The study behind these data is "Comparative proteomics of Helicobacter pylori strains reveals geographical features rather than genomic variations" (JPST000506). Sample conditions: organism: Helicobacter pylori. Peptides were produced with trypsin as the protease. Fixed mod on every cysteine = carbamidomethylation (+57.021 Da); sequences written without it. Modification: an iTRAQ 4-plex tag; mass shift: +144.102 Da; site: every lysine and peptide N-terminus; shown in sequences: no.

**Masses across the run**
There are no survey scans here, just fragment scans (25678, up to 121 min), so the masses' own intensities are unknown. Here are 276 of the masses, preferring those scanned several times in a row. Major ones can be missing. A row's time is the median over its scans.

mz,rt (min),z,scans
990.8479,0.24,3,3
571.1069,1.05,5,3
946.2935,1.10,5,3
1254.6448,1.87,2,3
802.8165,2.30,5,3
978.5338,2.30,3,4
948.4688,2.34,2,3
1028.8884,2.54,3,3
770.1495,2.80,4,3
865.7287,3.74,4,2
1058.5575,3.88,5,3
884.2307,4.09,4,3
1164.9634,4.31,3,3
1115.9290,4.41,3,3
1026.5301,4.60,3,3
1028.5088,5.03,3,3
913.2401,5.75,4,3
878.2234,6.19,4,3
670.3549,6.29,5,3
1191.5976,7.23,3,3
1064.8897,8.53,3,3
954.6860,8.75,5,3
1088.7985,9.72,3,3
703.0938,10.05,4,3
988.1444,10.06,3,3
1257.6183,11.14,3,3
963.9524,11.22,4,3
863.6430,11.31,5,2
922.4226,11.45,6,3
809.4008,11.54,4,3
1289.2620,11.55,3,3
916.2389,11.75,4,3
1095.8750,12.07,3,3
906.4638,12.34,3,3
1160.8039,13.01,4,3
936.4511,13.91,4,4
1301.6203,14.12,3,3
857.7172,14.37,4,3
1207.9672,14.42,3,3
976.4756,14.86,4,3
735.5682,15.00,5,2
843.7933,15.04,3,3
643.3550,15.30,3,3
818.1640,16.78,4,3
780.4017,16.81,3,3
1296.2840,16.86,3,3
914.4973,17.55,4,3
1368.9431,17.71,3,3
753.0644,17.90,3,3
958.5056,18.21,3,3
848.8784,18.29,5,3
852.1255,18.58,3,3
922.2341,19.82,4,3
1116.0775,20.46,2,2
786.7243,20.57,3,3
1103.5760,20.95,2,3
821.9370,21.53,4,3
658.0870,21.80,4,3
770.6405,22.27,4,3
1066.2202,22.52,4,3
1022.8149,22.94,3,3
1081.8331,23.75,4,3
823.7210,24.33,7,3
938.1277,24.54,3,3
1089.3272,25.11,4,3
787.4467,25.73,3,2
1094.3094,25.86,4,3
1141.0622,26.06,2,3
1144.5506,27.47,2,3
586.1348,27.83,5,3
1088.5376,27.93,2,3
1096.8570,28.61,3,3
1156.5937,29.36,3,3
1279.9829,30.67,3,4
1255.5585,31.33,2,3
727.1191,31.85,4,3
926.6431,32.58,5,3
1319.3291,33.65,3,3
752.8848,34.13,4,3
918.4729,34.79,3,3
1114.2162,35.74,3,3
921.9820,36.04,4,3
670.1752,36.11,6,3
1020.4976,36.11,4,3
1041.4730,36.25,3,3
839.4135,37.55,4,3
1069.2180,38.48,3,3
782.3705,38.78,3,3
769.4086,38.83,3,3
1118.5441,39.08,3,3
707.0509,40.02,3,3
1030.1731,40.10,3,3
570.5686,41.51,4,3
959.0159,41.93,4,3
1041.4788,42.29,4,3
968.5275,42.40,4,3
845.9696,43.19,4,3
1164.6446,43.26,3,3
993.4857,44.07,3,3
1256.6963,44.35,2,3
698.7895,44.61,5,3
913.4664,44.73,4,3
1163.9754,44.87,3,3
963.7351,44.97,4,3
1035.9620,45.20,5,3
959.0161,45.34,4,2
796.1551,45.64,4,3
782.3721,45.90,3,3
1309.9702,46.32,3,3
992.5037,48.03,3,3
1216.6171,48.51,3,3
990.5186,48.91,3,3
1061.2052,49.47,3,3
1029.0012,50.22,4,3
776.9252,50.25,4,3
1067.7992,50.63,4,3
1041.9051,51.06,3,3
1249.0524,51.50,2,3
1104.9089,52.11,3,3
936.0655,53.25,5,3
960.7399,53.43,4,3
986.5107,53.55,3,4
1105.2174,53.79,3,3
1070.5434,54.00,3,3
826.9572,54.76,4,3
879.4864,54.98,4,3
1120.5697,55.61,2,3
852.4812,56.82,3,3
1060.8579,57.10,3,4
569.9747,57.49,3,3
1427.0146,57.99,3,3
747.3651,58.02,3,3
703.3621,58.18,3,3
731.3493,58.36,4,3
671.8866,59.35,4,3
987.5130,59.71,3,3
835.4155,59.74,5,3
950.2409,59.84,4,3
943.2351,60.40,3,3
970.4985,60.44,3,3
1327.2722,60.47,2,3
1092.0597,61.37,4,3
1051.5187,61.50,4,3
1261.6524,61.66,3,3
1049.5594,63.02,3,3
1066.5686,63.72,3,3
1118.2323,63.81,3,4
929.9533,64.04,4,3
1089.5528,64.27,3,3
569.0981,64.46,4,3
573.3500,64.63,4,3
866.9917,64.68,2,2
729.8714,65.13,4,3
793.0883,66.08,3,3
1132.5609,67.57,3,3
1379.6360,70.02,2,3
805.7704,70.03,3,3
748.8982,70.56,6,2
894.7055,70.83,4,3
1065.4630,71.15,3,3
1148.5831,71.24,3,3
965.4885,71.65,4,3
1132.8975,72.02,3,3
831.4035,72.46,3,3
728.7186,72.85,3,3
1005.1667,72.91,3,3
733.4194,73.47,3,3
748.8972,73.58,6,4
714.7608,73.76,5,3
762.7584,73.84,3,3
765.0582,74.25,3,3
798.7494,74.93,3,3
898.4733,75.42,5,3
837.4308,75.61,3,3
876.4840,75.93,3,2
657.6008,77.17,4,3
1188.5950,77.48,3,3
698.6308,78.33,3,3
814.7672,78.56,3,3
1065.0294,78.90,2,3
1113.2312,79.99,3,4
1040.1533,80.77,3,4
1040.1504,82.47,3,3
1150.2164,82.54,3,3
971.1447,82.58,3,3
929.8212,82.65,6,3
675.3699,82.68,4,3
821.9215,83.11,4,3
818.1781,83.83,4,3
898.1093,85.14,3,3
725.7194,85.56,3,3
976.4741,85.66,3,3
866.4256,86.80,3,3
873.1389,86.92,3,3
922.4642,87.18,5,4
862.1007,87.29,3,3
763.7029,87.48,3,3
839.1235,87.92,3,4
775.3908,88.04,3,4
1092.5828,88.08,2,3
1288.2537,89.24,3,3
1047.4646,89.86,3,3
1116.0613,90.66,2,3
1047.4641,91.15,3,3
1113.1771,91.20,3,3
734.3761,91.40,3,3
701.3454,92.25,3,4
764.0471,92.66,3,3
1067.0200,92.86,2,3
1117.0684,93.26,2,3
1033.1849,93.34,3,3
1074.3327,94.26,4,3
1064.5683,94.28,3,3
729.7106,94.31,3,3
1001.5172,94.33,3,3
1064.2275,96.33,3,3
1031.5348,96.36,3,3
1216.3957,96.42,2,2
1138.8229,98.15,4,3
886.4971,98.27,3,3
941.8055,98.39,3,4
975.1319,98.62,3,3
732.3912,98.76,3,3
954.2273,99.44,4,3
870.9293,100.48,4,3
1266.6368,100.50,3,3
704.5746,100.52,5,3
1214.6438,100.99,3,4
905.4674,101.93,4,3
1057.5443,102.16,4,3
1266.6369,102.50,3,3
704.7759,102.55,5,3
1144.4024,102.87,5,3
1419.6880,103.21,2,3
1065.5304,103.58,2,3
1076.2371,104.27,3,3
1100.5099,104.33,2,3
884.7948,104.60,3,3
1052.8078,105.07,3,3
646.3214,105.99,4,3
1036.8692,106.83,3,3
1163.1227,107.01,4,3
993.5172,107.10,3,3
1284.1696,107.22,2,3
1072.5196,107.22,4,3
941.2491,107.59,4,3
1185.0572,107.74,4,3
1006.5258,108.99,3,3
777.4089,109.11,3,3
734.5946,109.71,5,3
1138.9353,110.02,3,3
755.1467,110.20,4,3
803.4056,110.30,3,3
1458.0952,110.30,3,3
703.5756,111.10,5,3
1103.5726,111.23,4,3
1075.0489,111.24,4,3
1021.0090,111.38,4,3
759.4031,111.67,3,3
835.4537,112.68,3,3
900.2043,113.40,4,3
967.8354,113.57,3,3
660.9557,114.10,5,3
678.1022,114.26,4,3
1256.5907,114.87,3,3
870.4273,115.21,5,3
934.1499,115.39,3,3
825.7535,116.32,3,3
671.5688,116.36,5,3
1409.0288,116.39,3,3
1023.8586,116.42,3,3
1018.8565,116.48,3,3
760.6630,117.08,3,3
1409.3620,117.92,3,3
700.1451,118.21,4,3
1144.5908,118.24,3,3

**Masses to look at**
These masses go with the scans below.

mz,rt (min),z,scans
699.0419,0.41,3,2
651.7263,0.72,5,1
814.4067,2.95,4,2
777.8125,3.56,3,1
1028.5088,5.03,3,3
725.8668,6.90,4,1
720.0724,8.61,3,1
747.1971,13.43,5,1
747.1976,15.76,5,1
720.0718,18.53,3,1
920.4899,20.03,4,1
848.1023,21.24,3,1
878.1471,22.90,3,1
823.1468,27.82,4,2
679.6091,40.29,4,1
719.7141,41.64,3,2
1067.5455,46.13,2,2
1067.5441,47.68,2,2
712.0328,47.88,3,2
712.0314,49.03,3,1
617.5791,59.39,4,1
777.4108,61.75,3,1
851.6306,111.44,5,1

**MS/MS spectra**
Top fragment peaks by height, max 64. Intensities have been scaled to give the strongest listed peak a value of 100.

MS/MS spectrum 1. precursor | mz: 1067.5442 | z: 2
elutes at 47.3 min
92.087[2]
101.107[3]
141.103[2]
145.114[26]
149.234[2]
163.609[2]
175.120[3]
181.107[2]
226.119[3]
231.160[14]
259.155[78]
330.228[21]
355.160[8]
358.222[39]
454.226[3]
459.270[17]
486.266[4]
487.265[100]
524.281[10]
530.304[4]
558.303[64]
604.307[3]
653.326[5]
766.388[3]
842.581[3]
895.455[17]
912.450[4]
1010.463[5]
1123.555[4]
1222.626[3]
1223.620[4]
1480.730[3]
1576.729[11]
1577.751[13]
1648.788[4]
Proposed peptides:
  NVEAPQEVIDELETTFR	99%
What each peak is: 175.120 is y1, 226.119 is internal PQ, 231.160 is a1, 259.155 is b1, 330.228 is a2, 355.160 is internal PQE, 358.222 is b2, 459.270 is a3, 487.265 is b3, 524.281 is y4, 530.304 is a4, 558.303 is b4, 653.326 is y5, 766.388 is b6-NH3, 895.455 is y7, 912.450 is b7, 1010.463 is y8, 1123.555 is y9, 1222.626 is y10, 1223.620 is y10 M+1

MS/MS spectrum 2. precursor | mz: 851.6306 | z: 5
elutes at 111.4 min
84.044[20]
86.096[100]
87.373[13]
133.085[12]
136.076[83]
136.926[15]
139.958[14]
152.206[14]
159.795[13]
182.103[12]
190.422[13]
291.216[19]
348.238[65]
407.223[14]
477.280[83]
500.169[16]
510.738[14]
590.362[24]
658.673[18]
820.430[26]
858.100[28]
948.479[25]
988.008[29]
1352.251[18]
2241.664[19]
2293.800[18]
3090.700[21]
Proposed peptides:
  IGSFEAALLAYVDRDHAPLMQEINQTGGYNDEIEGK via the M+1 peak	50%
  IGSFEAALLAYVDRDHAPLMQEIN(deam)QTGGYNDEIEGK	5%
Either deamidation, or the instrument picked a heavier isotope.
What each peak is (best match): 84.044 is immonium E-H2O, 86.096 is immonium L/I, 136.076 is immonium Y, 291.216 is y1, 348.238 is y2, 477.280 is y3, 590.362 is y4, 658.673 is b17+++, 820.430 is b7, 858.100 is b22+++, 948.479 is y7

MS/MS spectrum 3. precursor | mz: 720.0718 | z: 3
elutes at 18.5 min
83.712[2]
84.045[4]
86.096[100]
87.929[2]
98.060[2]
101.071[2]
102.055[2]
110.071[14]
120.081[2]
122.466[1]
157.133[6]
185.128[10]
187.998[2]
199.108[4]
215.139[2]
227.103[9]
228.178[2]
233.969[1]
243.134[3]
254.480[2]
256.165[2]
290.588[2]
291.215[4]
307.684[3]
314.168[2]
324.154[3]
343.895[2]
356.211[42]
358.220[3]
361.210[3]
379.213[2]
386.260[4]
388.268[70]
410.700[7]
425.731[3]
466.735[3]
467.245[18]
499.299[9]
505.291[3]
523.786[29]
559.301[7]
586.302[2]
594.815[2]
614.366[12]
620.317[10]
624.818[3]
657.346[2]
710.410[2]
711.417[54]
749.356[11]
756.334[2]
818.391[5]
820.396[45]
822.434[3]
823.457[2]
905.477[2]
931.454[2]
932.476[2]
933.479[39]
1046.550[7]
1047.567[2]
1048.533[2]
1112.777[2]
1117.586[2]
Proposed peptides:
  QHGAGVRHAGVQTSRPISR	25%
What each peak is: 84.045 is immonium Q-NH3, 86.096 is immonium L/I, 101.071 is immonium Q, 110.071 is immonium H, 358.220 is y6++, 467.245 is b3

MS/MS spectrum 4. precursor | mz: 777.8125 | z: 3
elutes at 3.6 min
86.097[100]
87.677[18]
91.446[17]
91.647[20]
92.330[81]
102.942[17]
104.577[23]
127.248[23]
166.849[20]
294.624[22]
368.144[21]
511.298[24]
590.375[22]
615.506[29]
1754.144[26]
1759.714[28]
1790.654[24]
Proposed peptides:
  LLPNKPVEVIDSLLYGK via the M+1 peak	60%
What each peak is: 86.097 is immonium L/I, 511.298 is y3, 590.375 is b8++

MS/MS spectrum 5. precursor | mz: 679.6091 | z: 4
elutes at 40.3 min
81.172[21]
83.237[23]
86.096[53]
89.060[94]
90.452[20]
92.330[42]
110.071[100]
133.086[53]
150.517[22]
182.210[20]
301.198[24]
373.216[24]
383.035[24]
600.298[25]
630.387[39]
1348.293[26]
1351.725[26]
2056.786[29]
Proposed peptides:
  DAVQDFLHEIYFLPDHPELK via the M+1 peak	50%
What each peak is: 86.096 is immonium L/I, 110.071 is immonium H, 600.298 is b9++, 630.387 is y4

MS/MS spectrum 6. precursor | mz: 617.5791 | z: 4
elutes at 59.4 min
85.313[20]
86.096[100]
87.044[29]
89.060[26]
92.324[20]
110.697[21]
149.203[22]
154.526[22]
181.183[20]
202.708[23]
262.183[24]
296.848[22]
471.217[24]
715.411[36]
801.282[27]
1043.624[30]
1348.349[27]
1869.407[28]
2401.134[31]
Proposed peptides:
  LNLTEVEGLADLIHAETEAQR via the M+1 peak	60%
What each peak is: 86.096 is immonium L/I, 471.217 is y8++, 715.411 is b5

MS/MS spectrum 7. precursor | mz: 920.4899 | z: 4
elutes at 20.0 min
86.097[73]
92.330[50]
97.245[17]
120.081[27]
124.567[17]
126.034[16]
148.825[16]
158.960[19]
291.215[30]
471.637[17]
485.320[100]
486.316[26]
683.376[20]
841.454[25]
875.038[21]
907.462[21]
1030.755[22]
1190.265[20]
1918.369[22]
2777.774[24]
Proposed peptides:
  VLQPPPEQENVQYAGLDFEAILLQPGSPPDK via the M+1 peak	45%
  VLQPPPEQEN(deam)VQYAGLDFEAILLQPGSPPDK	10%
Either deamidation, or the instrument picked a heavier isotope.
What each peak is (best match): 86.097 is immonium L/I, 120.081 is immonium F, 291.215 is y1, 485.320 is b3, 841.454 is y7

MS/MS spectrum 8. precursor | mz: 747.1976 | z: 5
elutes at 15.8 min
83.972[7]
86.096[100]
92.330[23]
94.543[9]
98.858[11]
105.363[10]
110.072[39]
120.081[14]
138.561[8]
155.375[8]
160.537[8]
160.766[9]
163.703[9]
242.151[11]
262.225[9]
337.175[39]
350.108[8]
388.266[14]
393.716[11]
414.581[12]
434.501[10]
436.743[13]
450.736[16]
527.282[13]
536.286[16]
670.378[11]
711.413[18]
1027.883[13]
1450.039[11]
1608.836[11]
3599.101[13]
Proposed peptides:
  DYIHINIGALELSANHNILQIVDVCHDVEK via the M+1 peak	45%
  DYIHINIGALELSAN(deam)HNILQIVDVCHDVEK	5%
  DYIHINIGALELSANHN(deam)ILQIVDVCHDVEK	5%
Either deamidation, or the instrument picked a heavier isotope.
What each peak is (best match): 86.096 is immonium L/I, 110.072 is immonium H, 242.151 is internal LQ, 337.175 is b4++, 393.716 is b5++, 450.736 is b6++, 527.282 is b8-NH3++, 536.286 is b3

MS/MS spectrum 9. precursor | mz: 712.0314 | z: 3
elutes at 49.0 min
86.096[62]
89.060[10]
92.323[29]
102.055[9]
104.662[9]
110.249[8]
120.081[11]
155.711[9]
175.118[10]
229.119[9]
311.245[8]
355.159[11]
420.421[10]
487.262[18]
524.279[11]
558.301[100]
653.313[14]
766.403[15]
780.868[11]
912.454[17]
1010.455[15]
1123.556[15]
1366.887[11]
Same neutral mass as scan 1, in a different charge state, but 2 min later. Recurring here: scan 1's b3, b4, b7, y1, y4, y5, y8 and y9.
Proposed peptides:
  NVEAPQEVIDELETTFR	99%
What each peak is: 86.096 is immonium L/I, 102.055 is immonium E, 120.081 is immonium F, 175.118 is y1, 229.119 is internal VE, 355.159 is internal PQE, 487.262 is b3, 524.279 is y4, 558.301 is b4, 653.313 is y5, 766.403 is y6, 912.454 is b7, 1010.455 is y8, 1123.556 is y9

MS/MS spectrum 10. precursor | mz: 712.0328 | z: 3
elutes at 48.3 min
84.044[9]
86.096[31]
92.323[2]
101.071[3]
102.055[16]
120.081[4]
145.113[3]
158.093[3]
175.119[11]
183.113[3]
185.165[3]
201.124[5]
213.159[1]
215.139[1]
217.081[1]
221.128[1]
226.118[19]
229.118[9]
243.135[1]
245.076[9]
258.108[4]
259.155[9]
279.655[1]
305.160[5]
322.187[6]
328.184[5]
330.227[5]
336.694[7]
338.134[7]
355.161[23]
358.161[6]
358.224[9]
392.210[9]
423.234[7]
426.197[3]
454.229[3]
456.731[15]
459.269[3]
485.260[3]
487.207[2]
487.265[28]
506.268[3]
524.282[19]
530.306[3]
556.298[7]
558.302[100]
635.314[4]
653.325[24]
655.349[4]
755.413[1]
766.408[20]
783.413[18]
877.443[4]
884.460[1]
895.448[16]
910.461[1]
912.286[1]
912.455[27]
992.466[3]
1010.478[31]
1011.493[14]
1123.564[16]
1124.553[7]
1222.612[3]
The same neutral mass as scan 1, in a different charge state. Recurring here: scan 1's b4, b7, y1, y4, y5, y7, y8 and y9.
Proposed peptides:
  NVEAPQEVIDELETTFR	99%
What each peak is: 84.044 is immonium E-H2O, 86.096 is immonium L/I, 101.071 is immonium Q, 102.055 is immonium E, 120.081 is immonium F, 158.093 is y1-NH3, 175.119 is y1, 185.165 is internal VI-CO, 201.124 is internal VE-CO, 213.159 is internal VI, 215.139 is internal EL-CO, 217.081 is internal DE-CO, 226.118 is internal PQ, 229.118 is internal VE, 243.135 is internal EL, 245.076 is internal DE, 258.108 is internal QE, 259.155 is b1, 305.160 is y2-NH3, 322.187 is y2, 328.184 is internal VID, 330.227 is a2, 355.161 is internal PQE, 358.161 is internal IDE, 358.224 is b2, 423.234 is y3, 426.197 is internal EAPQ, 454.229 is internal PQEV, 459.269 is a3, 487.207 is internal DELE, 487.265 is b3, 506.268 is y4-H2O, 524.282 is y4, 530.306 is a4, 558.302 is b4, 635.314 is y5-H2O, 653.325 is y5, 655.349 is b5, 755.413 is a6, 766.408 is y6, 783.413 is b6, 877.443 is y7-H2O, 884.460 is a7, 895.448 is y7, 912.455 is b7, 992.466 is y8-H2O, 1010.478 is y8, 1123.564 is y9

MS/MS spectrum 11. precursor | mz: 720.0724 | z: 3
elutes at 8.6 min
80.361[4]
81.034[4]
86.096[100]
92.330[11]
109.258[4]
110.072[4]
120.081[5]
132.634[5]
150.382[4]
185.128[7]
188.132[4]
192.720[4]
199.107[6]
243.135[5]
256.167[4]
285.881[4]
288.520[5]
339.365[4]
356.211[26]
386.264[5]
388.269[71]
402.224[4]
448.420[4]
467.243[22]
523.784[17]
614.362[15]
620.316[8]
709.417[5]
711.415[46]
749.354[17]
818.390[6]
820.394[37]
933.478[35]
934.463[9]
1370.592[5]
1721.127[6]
Proposed peptides: none found

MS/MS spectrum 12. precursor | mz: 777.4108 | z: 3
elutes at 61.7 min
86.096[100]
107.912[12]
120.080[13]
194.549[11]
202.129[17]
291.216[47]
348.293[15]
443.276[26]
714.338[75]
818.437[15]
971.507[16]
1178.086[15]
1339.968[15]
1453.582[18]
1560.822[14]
Proposed peptides:
  GGLAGPDGTKSVFGQM(ox)CAK via the M+1 peak	60%
What each peak is: 86.096 is immonium L/I, 120.080 is immonium F, 202.129 is b1, 291.216 is y1, 443.276 is b4, 1560.822 is y11

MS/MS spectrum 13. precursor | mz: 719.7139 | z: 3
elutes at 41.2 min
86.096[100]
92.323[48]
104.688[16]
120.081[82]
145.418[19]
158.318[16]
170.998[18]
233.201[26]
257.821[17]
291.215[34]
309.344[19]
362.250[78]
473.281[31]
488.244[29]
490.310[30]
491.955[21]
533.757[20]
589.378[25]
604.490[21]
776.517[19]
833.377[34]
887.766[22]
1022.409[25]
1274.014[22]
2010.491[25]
Proposed peptides:
  EVDM(ox)VDITEDFLVQAK via the M+1 peak	85%
What each peak is: 86.096 is immonium L/I, 120.081 is immonium F, 291.215 is y1, 362.250 is y2, 473.281 is y3-NH3, 488.244 is b3, 490.310 is y3, 589.378 is y4

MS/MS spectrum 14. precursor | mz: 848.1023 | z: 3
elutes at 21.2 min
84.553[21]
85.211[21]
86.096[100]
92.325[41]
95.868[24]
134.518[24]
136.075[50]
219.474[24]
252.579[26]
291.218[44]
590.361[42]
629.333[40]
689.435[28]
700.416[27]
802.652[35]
Proposed peptides:
  EGNALM(ox)QDLEEEGYLVGLEK via the M+1 peak	60%
What each peak is: 86.096 is immonium L/I, 136.075 is immonium Y, 291.218 is y1, 590.361 is y4, 629.333 is b5, 689.435 is y5

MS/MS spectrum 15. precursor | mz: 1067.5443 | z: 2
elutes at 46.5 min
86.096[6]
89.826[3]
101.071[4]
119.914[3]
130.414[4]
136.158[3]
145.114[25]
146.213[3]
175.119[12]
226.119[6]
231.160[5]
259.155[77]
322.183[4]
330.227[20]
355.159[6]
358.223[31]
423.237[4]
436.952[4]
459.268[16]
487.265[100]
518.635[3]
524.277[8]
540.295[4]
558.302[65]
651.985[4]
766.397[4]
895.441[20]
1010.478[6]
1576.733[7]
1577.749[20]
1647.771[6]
Same precursor as scan 1. Recurring here: scan 1's b1, b2, b3, b4, y1, y4, y7 and y8.
Proposed peptides:
  NVEAPQEVIDELETTFR	99%
What each peak is: 86.096 is immonium L/I, 101.071 is immonium Q, 175.119 is y1, 226.119 is internal PQ, 231.160 is a1, 259.155 is b1, 322.183 is y2, 330.227 is a2, 355.159 is internal PQE, 358.223 is b2, 423.237 is y3, 459.268 is a3, 487.265 is b3, 524.277 is y4, 540.295 is b4-H2O, 558.302 is b4, 766.397 is y6, 895.441 is y7, 1010.478 is y8

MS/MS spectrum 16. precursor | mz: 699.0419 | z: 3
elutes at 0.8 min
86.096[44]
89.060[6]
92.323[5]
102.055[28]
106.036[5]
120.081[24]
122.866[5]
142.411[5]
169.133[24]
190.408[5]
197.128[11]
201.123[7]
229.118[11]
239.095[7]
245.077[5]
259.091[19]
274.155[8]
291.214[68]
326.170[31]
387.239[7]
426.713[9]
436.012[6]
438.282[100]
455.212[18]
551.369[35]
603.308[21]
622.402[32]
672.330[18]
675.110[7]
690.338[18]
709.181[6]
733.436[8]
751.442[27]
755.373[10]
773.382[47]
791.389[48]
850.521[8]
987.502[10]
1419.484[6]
Proposed peptides:
  EISESTPVEEVEALFK	99%
What each peak is: 86.096 is immonium L/I, 102.055 is immonium E, 120.081 is immonium F, 169.133 is internal PV-CO, 197.128 is internal PV, 201.123 is internal IS, 229.118 is internal VE, 259.091 is internal EE, 274.155 is b1, 291.214 is y1, 326.170 is internal PVE, 387.239 is b2, 438.282 is y2, 455.212 is internal PVEE, 551.369 is y3, 603.308 is b4, 622.402 is y4, 672.330 is b5-H2O, 690.338 is b5, 733.436 is y5-H2O, 751.442 is y5, 773.382 is b6-H2O, 791.389 is b6, 850.521 is y6, 987.502 is b8

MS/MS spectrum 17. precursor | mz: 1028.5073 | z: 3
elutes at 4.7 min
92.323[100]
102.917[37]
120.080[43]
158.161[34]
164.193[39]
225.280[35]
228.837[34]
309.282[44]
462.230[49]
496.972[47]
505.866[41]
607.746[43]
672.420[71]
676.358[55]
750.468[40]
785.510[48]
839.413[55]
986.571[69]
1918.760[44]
Proposed peptides:
  PVIFALSNPTAQAECTAEEAYTLTEGR	60%
What each peak is: 120.080 is immonium F, 462.230 is y4, 672.420 is b5, 676.358 is y6, 785.510 is b6, 839.413 is y7, 986.571 is b8

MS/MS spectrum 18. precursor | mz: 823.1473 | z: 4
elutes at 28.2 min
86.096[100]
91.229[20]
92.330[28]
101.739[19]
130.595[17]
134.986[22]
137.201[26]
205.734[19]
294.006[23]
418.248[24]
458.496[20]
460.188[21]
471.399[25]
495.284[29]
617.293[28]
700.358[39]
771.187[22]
Proposed peptides:
  GVGHIQVMCPGFAADCLETLEEIAEQNR via the M+1 peak	60%
What each peak is: 86.096 is immonium L/I, 418.248 is b7++, 460.188 is internal ADCL, 495.284 is b4, 617.293 is y5

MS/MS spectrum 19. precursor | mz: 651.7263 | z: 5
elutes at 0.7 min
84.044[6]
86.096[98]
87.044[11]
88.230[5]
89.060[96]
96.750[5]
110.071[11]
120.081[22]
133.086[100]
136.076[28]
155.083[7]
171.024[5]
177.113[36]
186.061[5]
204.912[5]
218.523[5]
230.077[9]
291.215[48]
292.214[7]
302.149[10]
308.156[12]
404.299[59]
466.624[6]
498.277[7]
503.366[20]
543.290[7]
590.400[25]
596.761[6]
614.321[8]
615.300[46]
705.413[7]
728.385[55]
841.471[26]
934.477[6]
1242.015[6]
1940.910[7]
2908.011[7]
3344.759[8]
Proposed peptides:
  HFADLLPGFLQAVNDSCYQNDDSVLK	90%
What each peak is: 84.044 is immonium Q-NH3, 86.096 is immonium L/I, 110.071 is immonium H, 120.081 is immonium F, 136.076 is immonium Y, 155.083 is internal PG, 230.077 is internal ND, 291.215 is y1, 302.149 is internal PGF, 308.156 is b4++, 404.299 is y2, 498.277 is b8++, 503.366 is y3, 543.290 is internal PGFLQ, 590.400 is y4, 615.300 is b4, 728.385 is b5, 841.471 is b6

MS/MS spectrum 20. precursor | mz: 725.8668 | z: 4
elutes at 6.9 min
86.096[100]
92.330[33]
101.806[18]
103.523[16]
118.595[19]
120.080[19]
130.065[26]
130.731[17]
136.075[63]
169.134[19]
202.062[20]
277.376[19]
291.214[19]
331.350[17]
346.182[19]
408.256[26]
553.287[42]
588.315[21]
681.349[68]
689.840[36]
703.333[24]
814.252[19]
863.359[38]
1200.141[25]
Proposed peptides:
  KEPEAFDWSPVVTYVCDLEGNR via the M+1 peak	90%
What each peak is: 86.096 is immonium L/I, 120.080 is immonium F, 136.075 is immonium Y, 346.182 is y3, 553.287 is b7++, 588.315 is y5, 689.840 is b9++, 703.333 is y6, 863.359 is y7

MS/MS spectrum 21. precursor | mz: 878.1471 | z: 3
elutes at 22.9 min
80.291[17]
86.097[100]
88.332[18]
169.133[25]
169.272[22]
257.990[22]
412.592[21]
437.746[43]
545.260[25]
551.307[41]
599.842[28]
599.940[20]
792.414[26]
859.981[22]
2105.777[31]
Proposed peptides:
  KVDNELNPVWNEILEFDLR via the M+1 peak	55%
What each peak is: 86.097 is immonium L/I, 437.746 is b5++, 551.307 is b7++, 599.842 is b8++, 792.414 is y6

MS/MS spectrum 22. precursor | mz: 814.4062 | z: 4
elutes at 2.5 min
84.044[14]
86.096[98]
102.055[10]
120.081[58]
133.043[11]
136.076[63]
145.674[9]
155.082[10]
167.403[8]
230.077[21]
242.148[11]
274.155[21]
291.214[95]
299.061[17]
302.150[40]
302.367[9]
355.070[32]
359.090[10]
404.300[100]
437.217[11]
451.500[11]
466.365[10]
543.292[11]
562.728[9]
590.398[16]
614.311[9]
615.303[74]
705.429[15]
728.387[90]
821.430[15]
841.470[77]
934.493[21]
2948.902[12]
Same neutral mass as scan 19, at another charge, but 2 min later. Shared peaks include scan 19's b4, b5, b6, y1, y2 and y4.
Proposed peptides:
  HFADLLPGFLQAVNDSCYQNDDSVLK	90%
What each peak is: 84.044 is immonium Q-NH3, 86.096 is immonium L/I, 120.081 is immonium F, 133.043 is immonium C(cam), 136.076 is immonium Y, 155.082 is internal PG, 230.077 is internal ND, 242.148 is internal LQ, 291.214 is y1, 302.150 is internal PGF, 404.300 is y2, 543.292 is internal PGFLQ, 590.398 is y4, 615.303 is b4, 705.429 is y5, 728.387 is b5, 841.470 is b6, 934.493 is y7

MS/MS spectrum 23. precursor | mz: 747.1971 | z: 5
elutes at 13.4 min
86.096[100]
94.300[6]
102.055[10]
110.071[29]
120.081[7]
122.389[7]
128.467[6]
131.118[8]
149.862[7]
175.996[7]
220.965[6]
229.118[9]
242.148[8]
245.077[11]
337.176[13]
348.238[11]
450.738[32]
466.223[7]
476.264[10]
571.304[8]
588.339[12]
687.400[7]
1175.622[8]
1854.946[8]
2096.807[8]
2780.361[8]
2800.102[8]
Proposed peptides:
  DYIHINIGALELSANHNILQIVDVCHDVEK via the M+1 peak	45%
  DYIHINIGALELSAN(deam)HNILQIVDVCHDVEK	5%
  DYIHINIGALELSANHN(deam)ILQIVDVCHDVEK	5%
Either deamidation, or the instrument picked a heavier isotope.
What each peak is (best match): 86.096 is immonium L/I, 102.055 is immonium E, 110.071 is immonium H, 229.118 is internal VE, 242.148 is internal LQ, 337.176 is b4++, 450.738 is b6++, 466.223 is y6++, 571.304 is b9++

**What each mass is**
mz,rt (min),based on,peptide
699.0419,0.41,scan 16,EISESTPVEEVEALFK
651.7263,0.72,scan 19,HFADLLPGFLQAVNDSCYQNDDSVLK
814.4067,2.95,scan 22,HFADLLPGFLQAVNDSCYQNDDSVLK
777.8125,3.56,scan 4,LLPNKPVEVIDSLLYGK via the M+1 peak (uncertain)
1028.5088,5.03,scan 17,PVIFALSNPTAQAECTAEEAYTLTEGR (uncertain)
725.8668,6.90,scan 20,KEPEAFDWSPVVTYVCDLEGNR via the M+1 peak
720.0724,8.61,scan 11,not assigned
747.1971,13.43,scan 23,DYIHINIGALELSANHNILQIVDVCHDVEK via the M+1 peak (only a guess)
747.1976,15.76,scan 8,DYIHINIGALELSANHNILQIVDVCHDVEK via the M+1 peak (only a guess)
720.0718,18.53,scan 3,QHGAGVRHAGVQTSRPISR (only a guess)
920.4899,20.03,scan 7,VLQPPPEQENVQYAGLDFEAILLQPGSPPDK via the M+1 peak (only a guess)
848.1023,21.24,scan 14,EGNALM(ox)QDLEEEGYLVGLEK via the M+1 peak (uncertain)
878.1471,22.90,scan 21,KVDNELNPVWNEILEFDLR via the M+1 peak (uncertain)
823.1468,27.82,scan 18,GVGHIQVMCPGFAADCLETLEEIAEQNR via the M+1 peak (uncertain)
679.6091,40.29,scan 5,DAVQDFLHEIYFLPDHPELK via the M+1 peak (only a guess)
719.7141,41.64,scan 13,EVDM(ox)VDITEDFLVQAK via the M+1 peak
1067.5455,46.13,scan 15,NVEAPQEVIDELETTFR
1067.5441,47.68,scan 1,NVEAPQEVIDELETTFR
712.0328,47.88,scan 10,NVEAPQEVIDELETTFR
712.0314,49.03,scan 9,NVEAPQEVIDELETTFR
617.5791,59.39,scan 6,LNLTEVEGLADLIHAETEAQR via the M+1 peak (uncertain)
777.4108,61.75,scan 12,GGLAGPDGTKSVFGQM(ox)CAK via the M+1 peak (uncertain)
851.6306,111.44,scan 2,IGSFEAALLAYVDRDHAPLMQEINQTGGYNDEIEGK via the M+1 peak (only a guess)